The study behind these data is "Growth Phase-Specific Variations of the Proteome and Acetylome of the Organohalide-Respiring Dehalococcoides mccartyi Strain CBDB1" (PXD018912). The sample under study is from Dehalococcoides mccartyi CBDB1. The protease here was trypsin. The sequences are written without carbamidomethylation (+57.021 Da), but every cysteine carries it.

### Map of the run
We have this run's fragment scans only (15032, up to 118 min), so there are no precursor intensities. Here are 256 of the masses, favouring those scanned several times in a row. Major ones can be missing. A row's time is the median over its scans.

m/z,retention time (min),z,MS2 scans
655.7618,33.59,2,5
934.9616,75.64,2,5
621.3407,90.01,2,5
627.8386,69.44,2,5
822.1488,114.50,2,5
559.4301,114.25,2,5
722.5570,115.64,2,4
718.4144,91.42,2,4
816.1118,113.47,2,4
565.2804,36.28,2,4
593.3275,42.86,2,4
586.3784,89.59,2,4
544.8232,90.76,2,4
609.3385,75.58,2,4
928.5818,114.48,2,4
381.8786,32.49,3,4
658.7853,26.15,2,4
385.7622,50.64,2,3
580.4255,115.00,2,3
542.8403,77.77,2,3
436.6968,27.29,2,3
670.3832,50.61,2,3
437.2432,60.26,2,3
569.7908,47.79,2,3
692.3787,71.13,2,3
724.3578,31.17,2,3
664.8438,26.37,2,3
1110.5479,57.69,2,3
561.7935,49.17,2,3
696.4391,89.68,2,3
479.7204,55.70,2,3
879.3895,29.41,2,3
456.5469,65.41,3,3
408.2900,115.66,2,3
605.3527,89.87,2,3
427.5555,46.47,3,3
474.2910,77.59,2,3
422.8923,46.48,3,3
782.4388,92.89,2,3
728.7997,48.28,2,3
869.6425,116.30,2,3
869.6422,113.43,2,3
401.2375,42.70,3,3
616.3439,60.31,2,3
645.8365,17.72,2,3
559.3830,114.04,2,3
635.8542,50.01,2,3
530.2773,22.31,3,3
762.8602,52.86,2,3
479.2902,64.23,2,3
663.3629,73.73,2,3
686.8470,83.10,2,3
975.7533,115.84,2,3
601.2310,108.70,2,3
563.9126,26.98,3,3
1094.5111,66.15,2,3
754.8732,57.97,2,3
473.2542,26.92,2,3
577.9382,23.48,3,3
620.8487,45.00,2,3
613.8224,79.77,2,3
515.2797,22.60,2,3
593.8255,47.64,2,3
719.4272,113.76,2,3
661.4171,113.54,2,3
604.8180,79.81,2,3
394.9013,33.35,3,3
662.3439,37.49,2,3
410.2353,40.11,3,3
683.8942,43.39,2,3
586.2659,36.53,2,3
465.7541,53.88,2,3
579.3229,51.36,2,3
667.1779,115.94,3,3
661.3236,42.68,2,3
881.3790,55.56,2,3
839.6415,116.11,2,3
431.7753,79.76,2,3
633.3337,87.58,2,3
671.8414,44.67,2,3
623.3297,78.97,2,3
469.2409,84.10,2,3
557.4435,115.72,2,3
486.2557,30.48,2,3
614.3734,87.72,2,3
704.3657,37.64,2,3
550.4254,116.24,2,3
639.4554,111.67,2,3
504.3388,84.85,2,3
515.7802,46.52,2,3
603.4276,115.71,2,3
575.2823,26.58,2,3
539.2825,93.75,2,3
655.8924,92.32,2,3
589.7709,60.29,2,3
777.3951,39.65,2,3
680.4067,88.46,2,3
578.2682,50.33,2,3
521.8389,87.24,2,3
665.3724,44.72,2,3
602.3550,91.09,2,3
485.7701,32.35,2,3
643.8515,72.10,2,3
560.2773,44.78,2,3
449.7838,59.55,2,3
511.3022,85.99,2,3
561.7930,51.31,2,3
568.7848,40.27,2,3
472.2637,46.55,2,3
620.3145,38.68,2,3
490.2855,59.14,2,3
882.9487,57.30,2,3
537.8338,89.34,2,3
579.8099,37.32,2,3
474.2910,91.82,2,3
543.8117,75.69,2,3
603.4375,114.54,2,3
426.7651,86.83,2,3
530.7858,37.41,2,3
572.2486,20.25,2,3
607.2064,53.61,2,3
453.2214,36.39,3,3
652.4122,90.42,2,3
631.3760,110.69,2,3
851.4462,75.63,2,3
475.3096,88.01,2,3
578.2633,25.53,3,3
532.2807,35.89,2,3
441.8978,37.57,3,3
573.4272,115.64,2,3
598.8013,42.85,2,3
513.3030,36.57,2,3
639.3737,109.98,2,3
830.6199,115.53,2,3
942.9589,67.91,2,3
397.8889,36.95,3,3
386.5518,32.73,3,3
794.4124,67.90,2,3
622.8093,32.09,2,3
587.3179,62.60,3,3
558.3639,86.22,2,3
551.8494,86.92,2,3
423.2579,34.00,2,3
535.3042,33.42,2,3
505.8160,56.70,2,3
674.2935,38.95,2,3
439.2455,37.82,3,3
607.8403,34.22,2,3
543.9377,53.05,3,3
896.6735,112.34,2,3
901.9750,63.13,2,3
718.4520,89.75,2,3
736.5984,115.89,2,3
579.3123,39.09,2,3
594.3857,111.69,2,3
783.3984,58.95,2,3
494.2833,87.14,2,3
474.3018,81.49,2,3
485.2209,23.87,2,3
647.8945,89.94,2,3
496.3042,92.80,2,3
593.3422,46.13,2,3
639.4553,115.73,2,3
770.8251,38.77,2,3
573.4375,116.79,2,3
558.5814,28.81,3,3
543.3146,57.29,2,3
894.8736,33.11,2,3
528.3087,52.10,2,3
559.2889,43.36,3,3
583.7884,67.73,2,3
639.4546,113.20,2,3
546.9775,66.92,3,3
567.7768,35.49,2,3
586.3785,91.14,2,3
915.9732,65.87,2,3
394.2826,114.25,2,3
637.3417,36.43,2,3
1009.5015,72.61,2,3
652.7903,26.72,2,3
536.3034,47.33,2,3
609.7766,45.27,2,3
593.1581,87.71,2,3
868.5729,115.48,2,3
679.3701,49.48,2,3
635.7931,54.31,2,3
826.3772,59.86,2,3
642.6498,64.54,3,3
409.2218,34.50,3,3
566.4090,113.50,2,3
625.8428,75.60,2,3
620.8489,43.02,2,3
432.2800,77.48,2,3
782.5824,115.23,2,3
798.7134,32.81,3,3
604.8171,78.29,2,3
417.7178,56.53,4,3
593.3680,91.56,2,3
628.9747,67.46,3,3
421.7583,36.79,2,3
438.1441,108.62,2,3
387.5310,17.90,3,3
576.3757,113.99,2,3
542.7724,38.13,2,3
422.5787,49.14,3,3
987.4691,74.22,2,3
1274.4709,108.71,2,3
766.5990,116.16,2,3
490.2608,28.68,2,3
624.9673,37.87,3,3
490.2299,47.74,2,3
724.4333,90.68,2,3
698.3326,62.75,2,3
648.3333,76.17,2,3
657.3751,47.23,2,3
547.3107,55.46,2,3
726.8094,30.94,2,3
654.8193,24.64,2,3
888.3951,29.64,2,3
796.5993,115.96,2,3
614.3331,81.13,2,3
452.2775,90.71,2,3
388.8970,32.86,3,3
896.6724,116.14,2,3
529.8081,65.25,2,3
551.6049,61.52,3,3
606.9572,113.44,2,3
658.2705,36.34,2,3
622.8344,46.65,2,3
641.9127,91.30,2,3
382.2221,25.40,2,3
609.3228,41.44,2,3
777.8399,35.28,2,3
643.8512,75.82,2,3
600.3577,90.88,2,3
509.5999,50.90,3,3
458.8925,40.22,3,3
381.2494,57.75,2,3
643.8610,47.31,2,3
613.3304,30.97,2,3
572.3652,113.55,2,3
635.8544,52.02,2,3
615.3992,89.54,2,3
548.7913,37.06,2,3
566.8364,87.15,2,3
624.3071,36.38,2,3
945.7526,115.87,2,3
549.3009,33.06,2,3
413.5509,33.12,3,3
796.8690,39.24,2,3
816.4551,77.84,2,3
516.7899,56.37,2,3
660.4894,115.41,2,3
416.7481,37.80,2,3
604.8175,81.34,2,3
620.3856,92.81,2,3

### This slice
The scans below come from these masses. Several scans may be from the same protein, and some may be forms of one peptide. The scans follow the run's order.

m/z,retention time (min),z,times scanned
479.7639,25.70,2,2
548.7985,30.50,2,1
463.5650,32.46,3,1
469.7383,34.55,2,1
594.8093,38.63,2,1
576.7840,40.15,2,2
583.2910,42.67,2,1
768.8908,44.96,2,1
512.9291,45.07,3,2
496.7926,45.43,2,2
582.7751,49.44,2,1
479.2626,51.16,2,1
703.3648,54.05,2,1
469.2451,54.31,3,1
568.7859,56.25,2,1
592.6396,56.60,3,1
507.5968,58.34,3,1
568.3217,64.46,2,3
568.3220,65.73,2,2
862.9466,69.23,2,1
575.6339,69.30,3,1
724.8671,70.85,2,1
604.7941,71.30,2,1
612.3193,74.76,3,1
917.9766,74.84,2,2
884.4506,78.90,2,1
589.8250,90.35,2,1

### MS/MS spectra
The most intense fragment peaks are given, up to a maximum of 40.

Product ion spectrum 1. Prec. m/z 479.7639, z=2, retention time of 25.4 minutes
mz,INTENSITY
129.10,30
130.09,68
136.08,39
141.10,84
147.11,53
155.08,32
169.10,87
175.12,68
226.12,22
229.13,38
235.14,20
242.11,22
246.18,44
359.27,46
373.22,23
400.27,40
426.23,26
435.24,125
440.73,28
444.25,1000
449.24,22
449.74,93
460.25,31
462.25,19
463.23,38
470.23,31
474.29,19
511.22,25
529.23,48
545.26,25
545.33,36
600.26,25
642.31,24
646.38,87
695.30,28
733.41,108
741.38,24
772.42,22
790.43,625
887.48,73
Match: APGSTADIVK
Confidence: 0.99
Not ruled out: none in contention
Protein: Myo-inositol-1-phosphate synthase family protein (cbdbA943, A0A916NZD4)
Peak assignments: 129.10 [y1-H2O], 130.09 [y1-NH3], 141.10 [a2], 147.11 [y1], 155.08 [PG internal], 169.10 [b2], 226.12 [b3], 242.11 [PGS internal], 246.18 [y2], 359.27 [y3], 435.24 [y9-H2O^2+], 444.25 [y9^2+], 474.29 [y4], 529.23 [PGSTAD internal], 545.33 [y5], 600.26 [b7], 646.38 [y6], 733.41 [y7], 772.42 [y8-H2O], 790.43 [y8], 887.48 [y9]

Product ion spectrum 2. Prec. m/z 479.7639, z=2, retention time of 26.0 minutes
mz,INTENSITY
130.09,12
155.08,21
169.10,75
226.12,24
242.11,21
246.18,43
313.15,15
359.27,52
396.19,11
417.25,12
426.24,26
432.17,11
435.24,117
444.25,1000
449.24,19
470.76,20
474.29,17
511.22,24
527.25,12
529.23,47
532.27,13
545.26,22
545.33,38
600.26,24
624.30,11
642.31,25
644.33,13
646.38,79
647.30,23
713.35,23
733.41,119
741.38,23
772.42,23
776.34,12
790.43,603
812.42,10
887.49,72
The same precursor as scan 1. The peaks in common include scan 1's y3, y4, y5, y6, y7, y8, y9 and y9^2+.
Match: APGSTADIVK
Confidence: 0.99
Not ruled out: none in contention
Protein: Myo-inositol-1-phosphate synthase family protein (cbdbA943, A0A916NZD4)
Peak assignments: 130.09 [y1-NH3], 155.08 [PG internal], 169.10 [b2], 226.12 [b3], 242.11 [PGS internal], 246.18 [y2], 313.15 [b4], 359.27 [y3], 396.19 [b5-H2O], 435.24 [y9-H2O^2+], 444.25 [y9^2+], 470.76 [precursor-H2O^2+], 474.29 [y4], 529.23 [PGSTAD internal], 545.33 [y5], 600.26 [b7], 646.38 [y6], 713.35 [b8], 733.41 [y7], 772.42 [y8-H2O], 790.43 [y8], 812.42 [b9], 887.49 [y9]
Another precursor seems to contribute: IKSM(+15.99)DAEDDIER/3 at m/z 479.89, with 417.25 [y3], 532.27 [y4], 647.30 [y5], 776.34 [y6]

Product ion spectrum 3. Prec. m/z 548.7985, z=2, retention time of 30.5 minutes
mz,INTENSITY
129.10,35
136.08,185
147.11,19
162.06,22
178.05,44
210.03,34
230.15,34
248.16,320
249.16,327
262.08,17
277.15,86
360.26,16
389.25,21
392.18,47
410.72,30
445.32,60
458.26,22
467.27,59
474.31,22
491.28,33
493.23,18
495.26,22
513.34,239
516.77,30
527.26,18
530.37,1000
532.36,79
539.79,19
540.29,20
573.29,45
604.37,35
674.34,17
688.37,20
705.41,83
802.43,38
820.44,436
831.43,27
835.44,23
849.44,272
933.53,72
Match: YLDTLKDTK
Confidence: 0.99
Not ruled out: none in contention
Protein: Inorganic pyrophosphatase (ppa, A0A916KLT4)
Peak assignments: 129.10 [y1-H2O], 136.08 [Y immonium], 147.11 [y1], 230.15 [y2-H2O], 248.16 [y2], 249.16 [a2], 277.15 [b2], 392.18 [b3], 410.72 [y7^2+], 458.26 [y8-H2O^2+], 467.27 [y8^2+], 491.28 [y4], 493.23 [b4], 539.79 [precursor-H2O^2+], 540.29 [precursor-H2O^2+ iso1], 604.37 [y5], 705.41 [y6], 802.43 [y7-H2O], 820.44 [y7], 831.43 [b7-H2O], 849.44 [b7], 933.53 [y8]

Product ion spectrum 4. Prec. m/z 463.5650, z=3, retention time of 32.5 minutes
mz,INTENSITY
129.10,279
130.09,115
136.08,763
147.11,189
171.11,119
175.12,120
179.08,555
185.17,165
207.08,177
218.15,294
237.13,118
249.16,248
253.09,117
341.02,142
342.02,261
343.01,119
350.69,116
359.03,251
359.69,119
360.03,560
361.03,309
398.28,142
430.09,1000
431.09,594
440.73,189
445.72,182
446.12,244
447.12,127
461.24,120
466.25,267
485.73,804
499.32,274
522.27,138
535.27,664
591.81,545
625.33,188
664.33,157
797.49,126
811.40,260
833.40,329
Match: (+43.01)-YLVHDEKNEAK
Confidence: 0.85
Not ruled out: another sequence or form, probability 0.15
Protein: Small ribosomal subunit protein uS17 (rpsQ, Q3ZZL5)
Peak assignments: 129.10 [y1-H2O], 130.09 [y1-NH3], 136.08 [Y immonium], 147.11 [y1], 179.08 [a1], 207.08 [b1], 218.15 [y2], 237.13 [VH internal], 253.09 [HD internal], 350.69 [y6-H2O^2+], 359.69 [y6^2+], 461.24 [y4], 485.73 [y8^2+], 535.27 [y9^2+], 591.81 [y10^2+], 833.40 [y7]

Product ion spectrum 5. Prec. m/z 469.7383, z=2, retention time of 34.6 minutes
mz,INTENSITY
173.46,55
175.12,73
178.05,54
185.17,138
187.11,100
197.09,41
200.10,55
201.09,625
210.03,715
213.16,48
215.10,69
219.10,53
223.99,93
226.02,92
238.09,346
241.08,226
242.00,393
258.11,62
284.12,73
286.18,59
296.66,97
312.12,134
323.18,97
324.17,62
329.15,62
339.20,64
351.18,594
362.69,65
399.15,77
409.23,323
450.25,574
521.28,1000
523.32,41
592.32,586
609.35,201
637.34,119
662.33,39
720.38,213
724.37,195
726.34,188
Match: (+43.01)-GHIVAAQEA
Confidence: 0.90
Not ruled out: none in contention
Protein: Small ribosomal subunit protein uS17 (rpsQ, Q3ZZL5)
Peak assignments: 185.17 [IV-CO internal], 200.10 [AQ internal], 201.09 [y2-H2O], 213.16 [IV internal], 219.10 [y2], 238.09 [b2], 258.11 [QE internal], 296.66 [b6^2+], 323.18 [a3], 329.15 [y3-H2O], 351.18 [b3], 450.25 [b4], 521.28 [b5], 592.32 [b6], 720.38 [b7]

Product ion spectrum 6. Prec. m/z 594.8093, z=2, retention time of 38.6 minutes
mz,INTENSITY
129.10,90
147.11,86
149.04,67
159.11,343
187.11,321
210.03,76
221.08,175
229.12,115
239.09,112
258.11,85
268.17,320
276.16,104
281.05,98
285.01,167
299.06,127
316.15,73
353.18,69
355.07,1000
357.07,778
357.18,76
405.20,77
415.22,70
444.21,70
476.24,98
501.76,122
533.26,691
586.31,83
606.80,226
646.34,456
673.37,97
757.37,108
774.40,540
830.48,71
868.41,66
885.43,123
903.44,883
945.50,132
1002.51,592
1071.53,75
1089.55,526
Match: VSVEQLGAEEK
Confidence: 0.99
Not ruled out: none in contention
Protein: Acyl carrier protein (acpP, Q3ZYI8)
Peak assignments: 129.10 [y1-H2O], 147.11 [y1], 159.11 [a2], 187.11 [b2], 229.12 [VE internal], 258.11 [EQ internal], 268.17 [b3-H2O], 276.16 [y2], 316.15 [SVE internal], 357.18 [VEQ internal], 405.20 [y3], 415.22 [b4], 444.21 [SVEQ internal], 476.24 [y4], 501.76 [y9^2+], 533.26 [y5], 646.34 [y6], 757.37 [y7-NH3], 774.40 [y7], 885.43 [y8-H2O], 903.44 [y8], 1002.51 [y9], 1071.53 [y10-H2O], 1089.55 [y10]

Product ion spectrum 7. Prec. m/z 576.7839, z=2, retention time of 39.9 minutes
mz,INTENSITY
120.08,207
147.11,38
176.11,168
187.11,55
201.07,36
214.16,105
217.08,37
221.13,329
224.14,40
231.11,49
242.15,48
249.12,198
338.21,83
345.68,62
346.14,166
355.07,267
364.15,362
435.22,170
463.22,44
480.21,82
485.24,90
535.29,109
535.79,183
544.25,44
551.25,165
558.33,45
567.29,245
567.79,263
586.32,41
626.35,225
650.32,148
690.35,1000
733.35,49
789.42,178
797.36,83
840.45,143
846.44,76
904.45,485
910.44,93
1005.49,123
Match: FTDVPEM(+15.99)GIK
Confidence: 0.99
Not ruled out: none in contention
Protein: Myo-inositol-1-phosphate synthase family protein (cbdbA943, A0A916NZD4)
Peak assignments: 120.08 [F immonium], 147.11 [y1], 217.08 [TD internal], 221.13 [a2], 231.11 [b2-H2O], 249.12 [b2], 345.68 [y6^2+], 346.14 [b3-H2O], 364.15 [b3], 435.22 [a4], 463.22 [b4], 544.25 [PEM(+15.99)GI internal], 626.35 [y6-CH4SO], 690.35 [y6], 789.42 [y7], 840.45 [y8-CH4SO], 904.45 [y8], 1005.49 [y9]
Another precursor seems to contribute: QLLM(+15.99)VAGM(+15.99)EK/2 at m/z 576.29, with 242.15 [b2], 480.21 [y4], 551.25 [y5], 650.32 [y6], 797.36 [y7], 910.44 [y8]

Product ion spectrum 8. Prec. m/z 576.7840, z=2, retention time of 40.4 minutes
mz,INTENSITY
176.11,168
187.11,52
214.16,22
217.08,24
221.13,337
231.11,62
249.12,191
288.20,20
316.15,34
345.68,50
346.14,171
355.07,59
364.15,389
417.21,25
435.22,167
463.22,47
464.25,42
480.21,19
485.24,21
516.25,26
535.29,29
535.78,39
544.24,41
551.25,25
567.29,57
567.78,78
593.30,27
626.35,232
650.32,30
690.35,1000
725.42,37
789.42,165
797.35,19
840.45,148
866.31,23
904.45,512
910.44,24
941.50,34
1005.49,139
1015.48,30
The same precursor as scan 7. Recurring here: scan 7's b2, b3, b4, y6, y6^2+, y7, y8 and y9.
Match: FTDVPEM(+15.99)GIK
Confidence: 0.99
Not ruled out: none in contention
Protein: Myo-inositol-1-phosphate synthase family protein (cbdbA943, A0A916NZD4)
Peak assignments: 217.08 [TD internal], 221.13 [a2], 231.11 [b2-H2O], 249.12 [b2], 316.15 [TDV internal], 345.68 [y6^2+], 346.14 [b3-H2O], 364.15 [b3], 435.22 [a4], 463.22 [b4], 464.25 [y4], 544.24 [PEM(+15.99)GI internal], 567.78 [precursor-H2O^2+], 593.30 [y5], 626.35 [y6-CH4SO], 690.35 [y6], 725.42 [y7-CH4SO], 789.42 [y7], 840.45 [y8-CH4SO], 904.45 [y8], 941.50 [y9-CH4SO], 1005.49 [y9]
Another precursor seems to contribute: QLLM(+15.99)VAGM(+15.99)EK/2 at m/z 576.29, with 480.21 [y4], 551.25 [y5], 650.32 [y6], 797.35 [y7], 910.44 [y8]

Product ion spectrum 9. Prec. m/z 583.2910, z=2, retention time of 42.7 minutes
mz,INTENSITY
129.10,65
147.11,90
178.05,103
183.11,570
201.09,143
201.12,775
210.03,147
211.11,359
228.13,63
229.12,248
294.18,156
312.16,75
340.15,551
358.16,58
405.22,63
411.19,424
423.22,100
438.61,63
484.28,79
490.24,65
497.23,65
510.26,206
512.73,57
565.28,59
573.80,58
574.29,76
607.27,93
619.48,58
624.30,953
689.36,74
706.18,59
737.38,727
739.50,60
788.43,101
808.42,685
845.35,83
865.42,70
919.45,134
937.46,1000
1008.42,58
Match: EVEAINSEFK
Confidence: 0.99
Not ruled out: none in contention
Protein: Inorganic pyrophosphatase (ppa, A0A916KLT4)
Peak assignments: 129.10 [y1-H2O], 147.11 [y1], 201.09 [EA internal], 201.12 [a2], 211.11 [b2-H2O], 228.13 [IN internal], 229.12 [b2], 294.18 [y2], 340.15 [b3-H2O], 358.16 [b3], 405.22 [y3-H2O], 411.19 [b4-H2O], 423.22 [y3], 510.26 [y4], 574.29 [precursor-H2O^2+], 607.27 [y5-NH3], 624.30 [y5], 737.38 [y6], 808.42 [y7], 919.45 [y8-H2O], 937.46 [y8]

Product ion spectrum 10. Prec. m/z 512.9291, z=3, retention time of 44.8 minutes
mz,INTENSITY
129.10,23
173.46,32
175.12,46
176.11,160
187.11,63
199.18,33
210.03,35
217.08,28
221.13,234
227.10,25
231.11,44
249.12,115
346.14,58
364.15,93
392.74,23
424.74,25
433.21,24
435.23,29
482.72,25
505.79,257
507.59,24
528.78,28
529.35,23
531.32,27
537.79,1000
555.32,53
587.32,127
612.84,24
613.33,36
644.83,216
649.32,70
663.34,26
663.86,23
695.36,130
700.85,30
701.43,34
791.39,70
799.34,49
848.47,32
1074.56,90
Relative to scan 8, the neutral mass is about 384.21 Da heavier. The peaks in common include scan 8's b2 and b3. Shifted by that mass, divided by the ion's charge: that scan's y4 to 848.47 (y7 here), y6 to 1074.56 (y9 here), y6^2+ to 537.79 (y9^2+ here).
Match: FTDVPEM(+15.99)GIKVER
Confidence: 0.99
Not ruled out: none in contention
Protein: Myo-inositol-1-phosphate synthase family protein (cbdbA943, A0A916NZD4)
Peak assignments: 175.12 [y1], 217.08 [TD internal], 221.13 [a2], 227.10 [PE internal], 231.11 [b2-H2O], 249.12 [b2], 346.14 [b3-H2O], 364.15 [b3], 392.74 [y7-CH4SO^2+], 424.74 [y7^2+], 505.79 [y9-CH4SO^2+], 528.78 [y9-H2O^2+], 531.32 [y4], 537.79 [y9^2+], 555.32 [y10-CH4SO^2+], 587.32 [y10^2+], 612.84 [y11-CH4SO^2+], 613.33 [y11-CH4SO^2+ iso1], 644.83 [y11^2+], 695.36 [y12^2+], 701.43 [y6], 848.47 [y7], 1074.56 [y9]

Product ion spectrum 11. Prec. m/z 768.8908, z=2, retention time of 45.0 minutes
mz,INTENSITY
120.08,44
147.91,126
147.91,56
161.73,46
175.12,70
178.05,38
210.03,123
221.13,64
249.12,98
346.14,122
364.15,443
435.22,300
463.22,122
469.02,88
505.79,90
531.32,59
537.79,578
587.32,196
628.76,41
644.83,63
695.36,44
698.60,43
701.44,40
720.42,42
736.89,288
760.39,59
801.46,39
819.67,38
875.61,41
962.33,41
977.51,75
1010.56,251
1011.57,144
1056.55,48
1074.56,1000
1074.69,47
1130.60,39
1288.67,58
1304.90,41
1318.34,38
The same neutral mass as scan 10, in a different charge state and at about the same time. The peaks in common include scan 10's y1, y4, y6, y9, y9^2+, y10^2+, y11^2+ and y12^2+.
Match: FTDVPEM(+15.99)GIKVER
Confidence: 0.99
Not ruled out: none in contention
Protein: Myo-inositol-1-phosphate synthase family protein (cbdbA943, A0A916NZD4)
Peak assignments: 120.08 [F immonium], 175.12 [y1], 221.13 [a2], 249.12 [b2], 346.14 [b3-H2O], 364.15 [b3], 435.22 [a4], 463.22 [b4], 505.79 [y9-CH4SO^2+], 531.32 [y4], 537.79 [y9^2+], 587.32 [y10^2+], 644.83 [y11^2+], 695.36 [y12^2+], 701.44 [y6], 736.89 [precursor-CH4SO^2+], 977.51 [y8], 1056.55 [y9-H2O], 1074.56 [y9], 1288.67 [y11]

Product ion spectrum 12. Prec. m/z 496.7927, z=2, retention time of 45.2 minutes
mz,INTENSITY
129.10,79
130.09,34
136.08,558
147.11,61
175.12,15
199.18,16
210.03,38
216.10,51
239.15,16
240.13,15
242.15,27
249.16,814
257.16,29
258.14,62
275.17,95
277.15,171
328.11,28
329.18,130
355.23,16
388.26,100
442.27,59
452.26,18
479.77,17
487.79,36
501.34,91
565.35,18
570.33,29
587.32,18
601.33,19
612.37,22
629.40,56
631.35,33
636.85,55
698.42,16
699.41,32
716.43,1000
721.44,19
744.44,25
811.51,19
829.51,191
Match: YLSQIIQK
Confidence: 0.99
Not ruled out: none in contention
Protein: Myo-inositol-1-phosphate synthase family protein (cbdbA943, A0A916NZD4)
Peak assignments: 129.10 [y1-H2O], 130.09 [y1-NH3], 136.08 [Y immonium], 147.11 [y1], 216.10 [SQ internal], 242.15 [QI internal], 249.16 [a2], 257.16 [y2-H2O], 258.14 [y2-NH3], 275.17 [y2], 277.15 [b2], 329.18 [LSQ internal], 355.23 [QII internal], 388.26 [y3], 442.27 [LSQI internal], 487.79 [precursor-H2O^2+], 501.34 [y4], 587.32 [b5-H2O], 612.37 [y5-NH3], 629.40 [y5], 698.42 [y6-H2O], 699.41 [y6-NH3], 716.43 [y6], 811.51 [y7-H2O], 829.51 [y7]

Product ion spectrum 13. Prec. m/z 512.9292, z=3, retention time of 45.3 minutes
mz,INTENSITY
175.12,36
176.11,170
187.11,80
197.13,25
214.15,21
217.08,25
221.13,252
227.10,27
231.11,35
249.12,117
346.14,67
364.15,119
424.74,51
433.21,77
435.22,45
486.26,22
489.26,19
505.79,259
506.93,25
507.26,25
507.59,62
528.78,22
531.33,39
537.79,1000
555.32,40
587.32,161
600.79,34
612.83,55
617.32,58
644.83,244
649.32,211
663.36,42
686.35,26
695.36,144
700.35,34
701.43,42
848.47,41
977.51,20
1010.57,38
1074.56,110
Same precursor as scan 10. Recurring here: that scan's y6, y7, y7^2+, y9, y9^2+, y10^2+, y11^2+ and y12^2+.
Match: FTDVPEM(+15.99)GIKVER
Confidence: 0.99
Not ruled out: none in contention
Protein: Myo-inositol-1-phosphate synthase family protein (cbdbA943, A0A916NZD4)
Peak assignments: 175.12 [y1], 197.13 [VP internal], 217.08 [TD internal], 221.13 [a2], 227.10 [PE internal], 231.11 [b2-H2O], 249.12 [b2], 346.14 [b3-H2O], 364.15 [b3], 424.74 [y7^2+], 489.26 [y8^2+], 505.79 [y9-CH4SO^2+], 506.93 [precursor-H2O^3+], 507.26 [precursor-H2O^3+ iso1], 528.78 [y9-H2O^2+], 531.33 [y4], 537.79 [y9^2+], 555.32 [y10-CH4SO^2+], 587.32 [y10^2+], 612.83 [y11-CH4SO^2+], 617.32 [b11^2+], 644.83 [y11^2+], 663.36 [y12-CH4SO^2+], 686.35 [y12-H2O^2+], 695.36 [y12^2+], 701.43 [y6], 848.47 [y7], 977.51 [y8], 1010.57 [y9-CH4SO], 1074.56 [y9]

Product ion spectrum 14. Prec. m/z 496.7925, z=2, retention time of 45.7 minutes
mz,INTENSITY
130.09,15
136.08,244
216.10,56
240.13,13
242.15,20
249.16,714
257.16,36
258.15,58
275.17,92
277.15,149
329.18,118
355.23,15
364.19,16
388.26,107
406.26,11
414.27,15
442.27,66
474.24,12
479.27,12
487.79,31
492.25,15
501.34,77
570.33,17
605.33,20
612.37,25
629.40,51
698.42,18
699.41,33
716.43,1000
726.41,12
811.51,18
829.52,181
Same precursor as scan 12. Recurring here: scan 12's b2, y2, y3, y4, y5, y6 and y7.
Match: YLSQIIQK
Confidence: 0.99
Not ruled out: none in contention
Protein: Myo-inositol-1-phosphate synthase family protein (cbdbA943, A0A916NZD4)
Peak assignments: 130.09 [y1-NH3], 136.08 [Y immonium], 216.10 [SQ internal], 242.15 [QI internal], 249.16 [a2], 257.16 [y2-H2O], 258.15 [y2-NH3], 275.17 [y2], 277.15 [b2], 329.18 [LSQ internal], 355.23 [QII internal], 364.19 [b3], 388.26 [y3], 406.26 [y7-H2O^2+], 442.27 [LSQI internal], 474.24 [b4-H2O], 487.79 [precursor-H2O^2+], 492.25 [b4], 501.34 [y4], 605.33 [b5], 612.37 [y5-NH3], 629.40 [y5], 698.42 [y6-H2O], 699.41 [y6-NH3], 716.43 [y6], 811.51 [y7-H2O], 829.52 [y7]

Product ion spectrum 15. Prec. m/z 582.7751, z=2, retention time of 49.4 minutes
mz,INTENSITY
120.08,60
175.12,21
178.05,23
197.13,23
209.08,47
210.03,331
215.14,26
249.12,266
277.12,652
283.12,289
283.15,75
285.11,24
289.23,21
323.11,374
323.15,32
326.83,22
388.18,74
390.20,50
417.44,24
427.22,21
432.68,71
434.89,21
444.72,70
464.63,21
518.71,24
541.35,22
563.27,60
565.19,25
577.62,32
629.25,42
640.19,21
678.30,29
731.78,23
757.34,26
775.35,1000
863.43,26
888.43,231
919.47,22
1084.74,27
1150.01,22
Match: FEIPDTDAEK
Confidence: 0.85
Not ruled out: another sequence or form, probability 0.15
Protein: Acyl carrier protein (acpP, Q3ZYI8)
Peak assignments: 120.08 [F immonium], 249.12 [a2], 277.12 [b2], 388.18 [y7^2+], 390.20 [b3], 444.72 [y8^2+], 563.27 [y5], 629.25 [PDTDAE internal], 678.30 [y6], 757.34 [y7-H2O], 775.35 [y7], 888.43 [y8]

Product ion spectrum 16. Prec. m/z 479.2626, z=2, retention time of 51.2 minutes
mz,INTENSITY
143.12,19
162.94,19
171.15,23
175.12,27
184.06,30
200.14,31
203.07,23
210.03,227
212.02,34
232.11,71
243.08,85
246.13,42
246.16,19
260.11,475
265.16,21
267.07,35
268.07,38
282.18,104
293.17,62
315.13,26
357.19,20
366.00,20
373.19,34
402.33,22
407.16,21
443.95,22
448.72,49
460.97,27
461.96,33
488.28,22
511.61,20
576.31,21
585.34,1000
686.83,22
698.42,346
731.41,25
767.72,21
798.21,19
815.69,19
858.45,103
Match: VCIPEIAR
Confidence: 0.99
Not ruled out: none in contention
Protein: Uncharacterized protein (cbdbA1665, A0A916KNJ5)
Peak assignments: 175.12 [y1], 232.11 [a2], 246.16 [y2], 260.11 [b2], 293.17 [y5^2+], 373.19 [b3], 488.28 [y4], 585.34 [y5], 698.42 [y6], 858.45 [y7]

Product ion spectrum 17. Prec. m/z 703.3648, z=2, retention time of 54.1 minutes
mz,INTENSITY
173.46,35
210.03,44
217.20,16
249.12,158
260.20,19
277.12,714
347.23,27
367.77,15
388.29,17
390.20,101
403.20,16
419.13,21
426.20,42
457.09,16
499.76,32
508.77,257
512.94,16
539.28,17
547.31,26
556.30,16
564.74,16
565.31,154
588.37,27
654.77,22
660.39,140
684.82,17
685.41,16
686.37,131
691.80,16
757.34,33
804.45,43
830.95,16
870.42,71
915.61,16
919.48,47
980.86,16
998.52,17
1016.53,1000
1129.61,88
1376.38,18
Relative to scan 15, the neutral mass is about 241.18 Da heavier. Recurring here: that scan's b2 and b3. Moved by the same mass, divided by the ion's charge: that scan's y5 to 804.45 (y7 here), y6 to 919.48 (y8 here), y7 to 1016.53 (y9 here), y7^2+ to 508.77 (y9^2+ here), y8 to 1129.61 (y10 here).
Match: FEIPDTDAEKLK
Confidence: 0.99
Not ruled out: none in contention
Protein: Acyl carrier protein (acpP, Q3ZYI8)
Peak assignments: 249.12 [a2], 260.20 [y2], 277.12 [b2], 388.29 [y3], 390.20 [b3], 499.76 [y9-H2O^2+], 508.77 [y9^2+], 556.30 [y10-H2O^2+], 565.31 [y10^2+], 588.37 [y5], 686.37 [y6-NH3], 804.45 [y7], 919.48 [y8], 998.52 [y9-H2O], 1016.53 [y9], 1129.61 [y10]

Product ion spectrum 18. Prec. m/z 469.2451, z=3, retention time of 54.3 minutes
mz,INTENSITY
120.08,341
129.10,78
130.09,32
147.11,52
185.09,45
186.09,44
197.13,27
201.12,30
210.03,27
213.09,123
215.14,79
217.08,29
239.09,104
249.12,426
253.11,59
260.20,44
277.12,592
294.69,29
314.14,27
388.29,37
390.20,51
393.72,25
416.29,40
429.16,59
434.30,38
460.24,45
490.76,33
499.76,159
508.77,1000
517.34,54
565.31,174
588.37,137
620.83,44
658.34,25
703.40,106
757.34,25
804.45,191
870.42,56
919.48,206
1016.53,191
The same neutral mass as scan 17, at another charge and at about the same time. Shared peaks include scan 17's y2, y3, y5, y7, y8, y9, y9^2+ and y10^2+.
Match: FEIPDTDAEKLK
Confidence: 0.99
Not ruled out: none in contention
Protein: Acyl carrier protein (acpP, Q3ZYI8)
Peak assignments: 120.08 [F immonium], 129.10 [y1-H2O], 130.09 [y1-NH3], 147.11 [y1], 185.09 [PD-CO internal], 213.09 [PD internal], 217.08 [DT internal], 249.12 [a2], 260.20 [y2], 277.12 [b2], 294.69 [y5^2+], 314.14 [PDT internal], 388.29 [y3], 390.20 [b3], 393.72 [y7-H2O^2+], 429.16 [PDTD internal], 460.24 [y8^2+], 499.76 [y9-H2O^2+], 508.77 [y9^2+], 517.34 [y4], 565.31 [y10^2+], 588.37 [y5], 620.83 [y11-H2O^2+], 703.40 [y6], 804.45 [y7], 919.48 [y8], 1016.53 [y9]

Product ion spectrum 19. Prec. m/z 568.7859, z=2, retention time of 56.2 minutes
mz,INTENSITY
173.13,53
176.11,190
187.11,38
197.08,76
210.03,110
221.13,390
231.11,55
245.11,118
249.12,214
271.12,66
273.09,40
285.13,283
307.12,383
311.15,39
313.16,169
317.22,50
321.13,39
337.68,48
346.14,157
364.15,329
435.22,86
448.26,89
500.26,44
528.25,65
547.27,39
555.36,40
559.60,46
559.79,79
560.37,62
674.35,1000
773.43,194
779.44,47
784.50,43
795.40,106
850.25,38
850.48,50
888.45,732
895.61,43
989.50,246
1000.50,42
Against scan 7, the neutral mass is about 16.00 Da lighter. The peaks in common include scan 7's b2 and b3. Shifted by that mass, divided by the ion's charge: scan 7's y6 to 674.35, y6^2+ to 337.68, y7 to 773.43, y8 to 888.45, y9 to 989.50.
Match: FTDVPEMGIK
Confidence: 0.99
Not ruled out: none in contention
Protein: Myo-inositol-1-phosphate synthase family protein (cbdbA943, A0A916NZD4)
Peak assignments: 221.13 [a2], 231.11 [b2-H2O], 249.12 [b2], 317.22 [y3], 337.68 [y6^2+], 346.14 [b3-H2O], 364.15 [b3], 448.26 [y4], 528.25 [PEMGI internal], 559.79 [precursor-H2O^2+], 674.35 [y6], 773.43 [y7], 888.45 [y8], 989.50 [y9]

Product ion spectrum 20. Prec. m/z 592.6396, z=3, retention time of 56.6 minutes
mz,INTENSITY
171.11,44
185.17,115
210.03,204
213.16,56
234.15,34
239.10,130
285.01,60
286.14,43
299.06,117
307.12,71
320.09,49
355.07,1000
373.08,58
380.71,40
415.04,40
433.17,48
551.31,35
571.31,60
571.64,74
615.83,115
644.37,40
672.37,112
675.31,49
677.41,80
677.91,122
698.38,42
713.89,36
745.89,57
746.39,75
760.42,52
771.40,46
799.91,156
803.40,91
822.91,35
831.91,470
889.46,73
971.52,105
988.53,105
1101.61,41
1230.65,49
Match: IGDM(+15.99)IEIVECRPISK
Confidence: 0.99
Not ruled out: none in contention
Protein: Small ribosomal subunit protein uS17 (rpsQ, Q3ZZL5)
Peak assignments: 171.11 [b2], 234.15 [y2], 286.14 [b3], 320.09 [GDM(+15.99) internal], 380.71 [y6^2+], 433.17 [b4], 551.31 [y9^2+], 571.31 [precursor-CH4SO^3+], 571.64 [precursor-CH4SO^3+ iso1], 615.83 [y10^2+], 672.37 [y11^2+], 675.31 [b6], 713.89 [y12-CH4SO^2+], 745.89 [y12^2+], 746.39 [y12^2+ iso1], 760.42 [y6], 771.40 [y13-CH4SO^2+], 799.91 [y14-CH4SO^2+], 803.40 [y13^2+], 822.91 [y14-H2O^2+], 831.91 [y14^2+], 889.46 [y7], 988.53 [y8], 1101.61 [y9], 1230.65 [y10]

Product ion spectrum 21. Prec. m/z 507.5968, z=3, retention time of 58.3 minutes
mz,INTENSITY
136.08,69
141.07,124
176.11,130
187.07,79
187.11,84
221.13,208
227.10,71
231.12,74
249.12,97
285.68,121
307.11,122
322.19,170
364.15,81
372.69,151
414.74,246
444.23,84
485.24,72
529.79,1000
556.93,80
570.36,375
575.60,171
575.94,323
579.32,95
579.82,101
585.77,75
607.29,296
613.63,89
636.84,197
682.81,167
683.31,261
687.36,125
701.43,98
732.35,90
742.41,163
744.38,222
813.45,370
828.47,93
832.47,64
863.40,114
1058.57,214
Against scan 10, this peptide measures about 16.00 Da lighter. Shared peaks include that scan's b2, b3 and y6. Shifted by that mass, divided by the ion's charge: that scan's y7 to 832.47, y9 to 1058.57, y9^2+ to 529.79, y10^2+ to 579.32, y11^2+ to 636.84.
Match: FTDVPEMGIKVER
Confidence: 0.99
Not ruled out: none in contention
Protein: Myo-inositol-1-phosphate synthase family protein (cbdbA943, A0A916NZD4)
Peak assignments: 221.13 [a2], 231.12 [b2-H2O], 249.12 [b2], 364.15 [b3], 529.79 [y9^2+], 579.32 [y10^2+], 579.82 [y10^2+ iso1], 636.84 [y11^2+], 687.36 [y12^2+], 701.43 [y6], 832.47 [y7], 1058.57 [y9]
Another precursor seems to contribute: MVVNYVAGDPVVQK/3 at m/z 506.94, with 444.23 [b4], 570.36 [y5], 607.29 [b5], 742.41 [y7], 813.45 [y8]

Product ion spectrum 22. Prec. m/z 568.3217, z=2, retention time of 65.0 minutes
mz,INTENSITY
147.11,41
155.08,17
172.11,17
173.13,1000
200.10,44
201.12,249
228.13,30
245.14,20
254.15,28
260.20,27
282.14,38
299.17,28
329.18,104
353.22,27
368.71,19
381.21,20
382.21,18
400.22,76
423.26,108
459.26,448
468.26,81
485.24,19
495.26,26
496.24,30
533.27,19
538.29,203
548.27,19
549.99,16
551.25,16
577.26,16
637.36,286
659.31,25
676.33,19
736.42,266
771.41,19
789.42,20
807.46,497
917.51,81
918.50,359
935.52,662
Match: TVQAVVDYLK
Confidence: 0.99
Not ruled out: none in contention
Protein: Acyl carrier protein (acpP, Q3ZYI8)
Peak assignments: 147.11 [y1], 172.11 [QA-CO internal], 173.13 [a2], 200.10 [QA internal], 201.12 [b2], 228.13 [VQ internal], 260.20 [y2], 299.17 [VQA internal], 329.18 [b3], 368.71 [y6^2+], 382.21 [b4-H2O], 400.22 [b4], 423.26 [y3], 459.26 [y8-H2O^2+], 468.26 [y8^2+], 538.29 [y4], 637.36 [y5], 736.42 [y6], 807.46 [y7], 917.51 [y8-H2O], 918.50 [y8-NH3], 935.52 [y8]

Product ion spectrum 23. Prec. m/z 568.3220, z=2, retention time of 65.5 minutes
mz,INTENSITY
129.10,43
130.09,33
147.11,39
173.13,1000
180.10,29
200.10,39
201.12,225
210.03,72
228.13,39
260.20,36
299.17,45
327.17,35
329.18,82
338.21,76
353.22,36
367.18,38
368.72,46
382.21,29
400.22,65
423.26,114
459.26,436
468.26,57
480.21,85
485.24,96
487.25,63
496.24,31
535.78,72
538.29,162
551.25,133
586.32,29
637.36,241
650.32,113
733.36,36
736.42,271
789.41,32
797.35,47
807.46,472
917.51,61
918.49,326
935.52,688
Same precursor as scan 22. Recurring here: scan 22's y3, y4, y5, y6, y6^2+, y7, y8 and y8^2+.
Match: TVQAVVDYLK
Confidence: 0.99
Not ruled out: none in contention
Protein: Acyl carrier protein (acpP, Q3ZYI8)
Peak assignments: 129.10 [y1-H2O], 130.09 [y1-NH3], 147.11 [y1], 173.13 [a2], 200.10 [QA internal], 201.12 [b2], 228.13 [VQ internal], 260.20 [y2], 299.17 [VQA internal], 329.18 [b3], 368.72 [y6^2+], 382.21 [b4-H2O], 400.22 [b4], 423.26 [y3], 459.26 [y8-H2O^2+], 468.26 [y8^2+], 538.29 [y4], 637.36 [y5], 736.42 [y6], 807.46 [y7], 917.51 [y8-H2O], 918.49 [y8-NH3], 935.52 [y8]

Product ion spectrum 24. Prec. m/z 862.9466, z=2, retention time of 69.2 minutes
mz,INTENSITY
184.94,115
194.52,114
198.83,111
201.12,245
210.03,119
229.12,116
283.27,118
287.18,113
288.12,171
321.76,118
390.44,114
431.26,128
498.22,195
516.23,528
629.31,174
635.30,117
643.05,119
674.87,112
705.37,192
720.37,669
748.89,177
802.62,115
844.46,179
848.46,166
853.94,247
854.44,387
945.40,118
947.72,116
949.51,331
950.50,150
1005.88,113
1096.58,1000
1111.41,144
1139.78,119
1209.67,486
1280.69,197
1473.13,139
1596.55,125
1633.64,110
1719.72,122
Match: DLSEAIFTKPNNTFK
Confidence: 0.65
Not ruled out: DISEAIFTKPNNTFK, probability 0.35
Protein: Myo-inositol-1-phosphate synthase family protein (cbdbA943, A0A916NZD4)
Peak assignments, taking the likeliest candidate: 201.12 [a2], 229.12 [b2], 288.12 [SEA internal], 498.22 [b5-H2O], 516.23 [b5], 629.31 [b6], 705.37 [y12^2+], 720.37 [y6], 748.89 [y13^2+], 848.46 [y7], 853.94 [precursor-H2O^2+], 854.44 [precursor-NH3^2+], 949.51 [y8], 1096.58 [y9], 1209.67 [y10], 1280.69 [y11]

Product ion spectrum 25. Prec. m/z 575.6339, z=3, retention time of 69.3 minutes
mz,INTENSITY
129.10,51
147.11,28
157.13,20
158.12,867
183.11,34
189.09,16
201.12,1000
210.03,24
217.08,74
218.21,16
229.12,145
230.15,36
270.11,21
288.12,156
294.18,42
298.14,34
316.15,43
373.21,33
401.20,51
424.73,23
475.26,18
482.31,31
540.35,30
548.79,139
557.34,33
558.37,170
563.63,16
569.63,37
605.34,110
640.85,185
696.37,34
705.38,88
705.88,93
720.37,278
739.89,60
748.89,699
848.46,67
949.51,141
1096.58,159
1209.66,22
Match: DLSEAIFTKPNNTFK
Confidence: 0.65
Not ruled out: DISEAIFTKPNNTFK, probability 0.35
Protein: Myo-inositol-1-phosphate synthase family protein (cbdbA943, A0A916NZD4)
Peak assignments, taking the likeliest candidate: 129.10 [y1-H2O], 147.11 [y1], 189.09 [SE-CO internal], 201.12 [a2], 217.08 [SE internal], 229.12 [b2], 230.15 [TK internal], 270.11 [SEA-H2O internal], 288.12 [SEA internal], 294.18 [y2], 298.14 [b3-H2O], 316.15 [b3], 401.20 [LSEA internal], 424.73 [y7^2+], 475.26 [y8^2+], 548.79 [y9^2+], 569.63 [precursor-H2O^3+], 605.34 [y10^2+], 640.85 [y11^2+], 696.37 [y12-H2O^2+], 705.38 [y12^2+], 705.88 [y12^2+ iso1], 720.37 [y6], 739.89 [y13-H2O^2+], 748.89 [y13^2+], 848.46 [y7], 949.51 [y8], 1096.58 [y9], 1209.66 [y10]

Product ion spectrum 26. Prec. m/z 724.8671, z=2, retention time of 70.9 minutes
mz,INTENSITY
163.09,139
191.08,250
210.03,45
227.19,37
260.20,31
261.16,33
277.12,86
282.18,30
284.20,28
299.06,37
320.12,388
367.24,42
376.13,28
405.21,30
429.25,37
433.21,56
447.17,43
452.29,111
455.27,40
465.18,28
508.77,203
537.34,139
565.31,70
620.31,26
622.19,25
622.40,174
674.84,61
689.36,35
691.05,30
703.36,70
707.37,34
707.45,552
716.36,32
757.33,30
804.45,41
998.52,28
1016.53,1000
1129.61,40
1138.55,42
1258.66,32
Match: (+43.01)-FEIPDTDAEKLK
Confidence: 0.40
Not ruled out: another sequence or form, probability 0.60
Protein: Acyl carrier protein (acpP, Q3ZYI8), if the peptide is right
Peak assignments: 163.09 [a1], 191.08 [b1], 260.20 [y2], 320.12 [b2], 405.21 [a3], 433.21 [b3], 508.77 [y9^2+], 565.31 [y10^2+], 716.36 [precursor-NH3^2+], 804.45 [y7], 998.52 [y9-H2O], 1016.53 [y9], 1129.61 [y10]

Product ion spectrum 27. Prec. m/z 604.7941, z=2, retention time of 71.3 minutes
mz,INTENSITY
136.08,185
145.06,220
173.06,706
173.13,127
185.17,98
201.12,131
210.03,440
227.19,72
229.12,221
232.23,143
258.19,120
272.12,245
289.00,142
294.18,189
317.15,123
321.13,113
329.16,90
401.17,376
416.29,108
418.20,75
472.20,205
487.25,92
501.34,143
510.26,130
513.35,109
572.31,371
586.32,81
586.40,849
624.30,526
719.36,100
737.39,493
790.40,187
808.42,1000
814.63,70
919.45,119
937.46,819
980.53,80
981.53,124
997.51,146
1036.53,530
Compared with scan 9, the neutral mass is about 43.01 Da heavier. Shared peaks include scan 9's y2, y4, y5, y6, y7 and y8. Moved by the same mass: scan 9's b2 to 272.12, b3 to 401.17.
Match: (+43.01)-EVEAINSEFK
Confidence: 0.90
Not ruled out: none in contention
Protein: Inorganic pyrophosphatase (ppa, A0A916KLT4)
Peak assignments: 145.06 [a1], 173.06 [b1], 201.12 [VE-CO internal], 229.12 [VE internal], 272.12 [b2], 294.18 [y2], 401.17 [b3], 472.20 [b4], 510.26 [y4], 624.30 [y5], 737.39 [y6], 808.42 [y7], 919.45 [y8-H2O], 937.46 [y8], 1036.53 [y9]

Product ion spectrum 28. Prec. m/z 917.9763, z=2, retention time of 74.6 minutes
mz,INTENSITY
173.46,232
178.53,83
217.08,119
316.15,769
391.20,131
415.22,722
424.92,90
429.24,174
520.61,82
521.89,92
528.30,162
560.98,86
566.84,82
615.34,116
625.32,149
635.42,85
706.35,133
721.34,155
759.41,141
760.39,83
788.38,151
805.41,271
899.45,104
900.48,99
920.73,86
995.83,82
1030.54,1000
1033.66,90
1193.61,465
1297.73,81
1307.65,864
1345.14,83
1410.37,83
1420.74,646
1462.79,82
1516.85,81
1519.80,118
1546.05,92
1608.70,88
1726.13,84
Match: TDVVINYLPVGSEEATK
Confidence: 0.90
Not ruled out: none in contention
Protein: Myo-inositol-1-phosphate synthase family protein (cbdbA943, A0A916NZD4)
Peak assignments: 217.08 [b2], 316.15 [b3], 391.20 [INY internal], 415.22 [b4], 528.30 [b5], 625.32 [b6-NH3], 721.34 [y7], 788.38 [b7-NH3], 805.41 [b7], 899.45 [y9-H2O], 900.48 [b8-H2O], 1030.54 [y10], 1193.61 [y11], 1307.65 [y12], 1420.74 [y13], 1519.80 [y14]

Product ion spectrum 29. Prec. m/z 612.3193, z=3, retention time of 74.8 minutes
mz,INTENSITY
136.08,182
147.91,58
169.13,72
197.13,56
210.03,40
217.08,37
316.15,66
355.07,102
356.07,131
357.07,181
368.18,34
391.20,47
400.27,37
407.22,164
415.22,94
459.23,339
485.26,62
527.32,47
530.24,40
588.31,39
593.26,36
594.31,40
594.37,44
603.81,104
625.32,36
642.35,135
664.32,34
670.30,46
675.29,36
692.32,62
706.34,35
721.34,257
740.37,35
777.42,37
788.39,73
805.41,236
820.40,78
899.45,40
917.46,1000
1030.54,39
Same neutral mass as scan 28, in a different charge state and at about the same time. Shared peaks include that scan's b2, b3, b4, b7, y7 and y10.
Match: TDVVINYLPVGSEEATK
Confidence: 0.99
Not ruled out: none in contention
Protein: Myo-inositol-1-phosphate synthase family protein (cbdbA943, A0A916NZD4)
Peak assignments: 136.08 [Y immonium], 169.13 [PV-CO internal], 197.13 [PV internal], 217.08 [b2], 316.15 [b3], 391.20 [INY internal], 415.22 [b4], 459.23 [y9^2+], 625.32 [b6-NH3], 642.35 [b6], 664.32 [y6], 721.34 [y7], 788.39 [b7-NH3], 805.41 [b7], 820.40 [y8], 899.45 [y9-H2O], 917.46 [y9], 1030.54 [y10]

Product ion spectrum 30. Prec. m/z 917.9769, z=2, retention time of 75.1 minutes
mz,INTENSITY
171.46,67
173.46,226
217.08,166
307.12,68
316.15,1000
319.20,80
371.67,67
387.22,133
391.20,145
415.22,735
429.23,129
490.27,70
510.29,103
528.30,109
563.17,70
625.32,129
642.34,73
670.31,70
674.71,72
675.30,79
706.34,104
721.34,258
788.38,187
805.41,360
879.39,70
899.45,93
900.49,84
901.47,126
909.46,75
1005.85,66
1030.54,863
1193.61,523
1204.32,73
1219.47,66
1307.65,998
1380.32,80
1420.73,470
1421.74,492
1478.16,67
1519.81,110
Same precursor as scan 28. The peaks in common include scan 28's b5, b7, y7, y10, y11, y12, y13 and y14.
Match: TDVVINYLPVGSEEATK
Confidence: 0.99
Not ruled out: none in contention
Protein: Myo-inositol-1-phosphate synthase family protein (cbdbA943, A0A916NZD4)
Peak assignments: 217.08 [b2], 316.15 [b3], 319.20 [y3], 387.22 [a4], 391.20 [INY internal], 415.22 [b4], 490.27 [VINY internal], 510.29 [b5-H2O], 528.30 [b5], 625.32 [b6-NH3], 642.34 [b6], 721.34 [y7], 788.38 [b7-NH3], 805.41 [b7], 899.45 [y9-H2O], 900.49 [b8-H2O], 901.47 [b8-NH3], 909.46 [precursor-NH3^2+], 1030.54 [y10], 1193.61 [y11], 1307.65 [y12], 1420.73 [y13], 1421.74 [y13 iso1], 1519.81 [y14]

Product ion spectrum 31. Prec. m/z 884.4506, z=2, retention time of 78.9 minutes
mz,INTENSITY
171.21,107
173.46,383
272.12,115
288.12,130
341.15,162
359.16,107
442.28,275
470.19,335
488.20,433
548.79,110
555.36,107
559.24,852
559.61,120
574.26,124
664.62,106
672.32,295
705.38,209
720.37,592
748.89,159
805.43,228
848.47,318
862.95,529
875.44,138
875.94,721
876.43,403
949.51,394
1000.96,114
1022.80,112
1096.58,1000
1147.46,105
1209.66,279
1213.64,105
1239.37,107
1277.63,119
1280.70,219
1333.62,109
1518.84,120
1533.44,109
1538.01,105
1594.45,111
Match: (+43.01)-DLSEAIFTKPNNTFK
Confidence: 0.45
Not ruled out: (+43.01)-DISEAIFTKPNNTFK, probability 0.45
Protein: Myo-inositol-1-phosphate synthase family protein (cbdbA943, A0A916NZD4)
Peak assignments, taking the likeliest candidate: 272.12 [b2], 288.12 [SEA internal], 341.15 [b3-H2O], 359.16 [b3], 470.19 [b4-H2O], 488.20 [b4], 548.79 [y9^2+], 559.24 [b5], 574.26 [PNNTF internal], 672.32 [b6], 705.38 [y12^2+], 720.37 [y6], 748.89 [y13^2+], 805.43 [y14^2+], 848.47 [y7], 875.44 [precursor-H2O^2+], 875.94 [precursor-NH3^2+], 949.51 [y8], 1096.58 [y9], 1209.66 [y10], 1280.70 [y11]

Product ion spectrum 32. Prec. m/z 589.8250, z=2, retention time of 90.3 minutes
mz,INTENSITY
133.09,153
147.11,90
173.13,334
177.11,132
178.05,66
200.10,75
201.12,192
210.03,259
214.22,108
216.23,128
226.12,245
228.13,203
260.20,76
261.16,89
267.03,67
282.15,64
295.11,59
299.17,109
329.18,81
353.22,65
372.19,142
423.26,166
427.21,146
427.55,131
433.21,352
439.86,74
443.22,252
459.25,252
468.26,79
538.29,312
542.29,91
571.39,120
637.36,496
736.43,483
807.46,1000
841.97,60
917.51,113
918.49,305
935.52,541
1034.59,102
Compared with scan 23, the neutral mass is about 43.01 Da heavier. Recurring here: scan 23's y2, y3, y4, y5, y6, y7, y8 and y8^2+. Moved by the same mass: scan 23's b3 to 372.19, b4 to 443.22.
Match: (+43.01)-TVQAVVDYLK
Confidence: 0.90
Not ruled out: none in contention
Protein: Acyl carrier protein (acpP, Q3ZYI8)
Peak assignments: 147.11 [y1], 200.10 [QA internal], 226.12 [b2-H2O], 228.13 [VQ internal], 260.20 [y2], 299.17 [VQA internal], 372.19 [b3], 423.26 [y3], 443.22 [b4], 459.25 [y8-H2O^2+], 468.26 [y8^2+], 538.29 [y4], 542.29 [b5], 637.36 [y5], 736.43 [y6], 807.46 [y7], 917.51 [y8-H2O], 918.49 [y8-NH3], 935.52 [y8], 1034.59 [y9]

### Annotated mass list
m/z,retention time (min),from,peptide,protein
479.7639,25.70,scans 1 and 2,APGSTADIVK,cbdbA943
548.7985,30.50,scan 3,YLDTLKDTK,ppa
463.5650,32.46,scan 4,(+43.01)-YLVHDEKNEAK,rpsQ
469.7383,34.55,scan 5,(+43.01)-GHIVAAQEA,rpsQ
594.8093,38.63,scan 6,VSVEQLGAEEK,acpP
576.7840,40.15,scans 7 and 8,FTDVPEM(+15.99)GIK,cbdbA943
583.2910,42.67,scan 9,EVEAINSEFK,ppa
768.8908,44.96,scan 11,FTDVPEM(+15.99)GIKVER,cbdbA943
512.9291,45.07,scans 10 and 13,FTDVPEM(+15.99)GIKVER,cbdbA943
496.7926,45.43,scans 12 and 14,YLSQIIQK,cbdbA943
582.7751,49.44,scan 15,FEIPDTDAEK,acpP
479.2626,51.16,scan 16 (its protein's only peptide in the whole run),VCIPEIAR,Uncharacterized protein (A0A916KNJ5) (rests on one peptide)
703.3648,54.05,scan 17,FEIPDTDAEKLK,acpP
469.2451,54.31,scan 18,FEIPDTDAEKLK,acpP
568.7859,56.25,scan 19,FTDVPEMGIK,cbdbA943
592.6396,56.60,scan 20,IGDM(+15.99)IEIVECRPISK,rpsQ
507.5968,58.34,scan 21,FTDVPEMGIKVER,cbdbA943
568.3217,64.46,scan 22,TVQAVVDYLK,acpP
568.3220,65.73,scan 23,TVQAVVDYLK,acpP
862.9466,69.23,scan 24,DLSEAIFTKPNNTFK (I or L uncertain),cbdbA943
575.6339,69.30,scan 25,DLSEAIFTKPNNTFK (I or L uncertain),cbdbA943
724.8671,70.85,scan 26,(+43.01)-FEIPDTDAEKLK (only a guess),"acpP, if the peptide is right"
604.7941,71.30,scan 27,(+43.01)-EVEAINSEFK,ppa
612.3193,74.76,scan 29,TDVVINYLPVGSEEATK,cbdbA943
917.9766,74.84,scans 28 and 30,TDVVINYLPVGSEEATK,cbdbA943
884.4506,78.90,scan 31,(+43.01)-DLSEAIFTKPNNTFK (I or L uncertain),cbdbA943
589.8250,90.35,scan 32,(+43.01)-TVQAVVDYLK,acpP

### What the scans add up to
- Scans 1, 2, 7, 8, 10, 11, 12, 13, 14, 19, 21, 24, 25, 28, 29, 30 and 31: 6 peptides of Myo-inositol-1-phosphate synthase family protein (cbdbA943, A0A916NZD4). These scans cover residues 66-93, 103-120 and 127-143 of its 370 residues.
- Scans 3, 9 and 27: 2 peptides of Inorganic pyrophosphatase (ppa, A0A916KLT4). These scans cover residues 12-21 and 200-208 of its 211 residues.
- Scans 4, 5 and 20: 3 peptides of Small ribosomal subunit protein uS17 (rpsQ, Q3ZZL5). These scans cover residues 44-69 and 82-90 of its 90 residues.
- Scans 6, 15, 17, 18, 22, 23 and 32: 4 peptides of Acyl carrier protein (acpP, Q3ZYI8). These scans cover residues 11-21 and 58-79 of its 86 residues. Scan 26 may belong here too.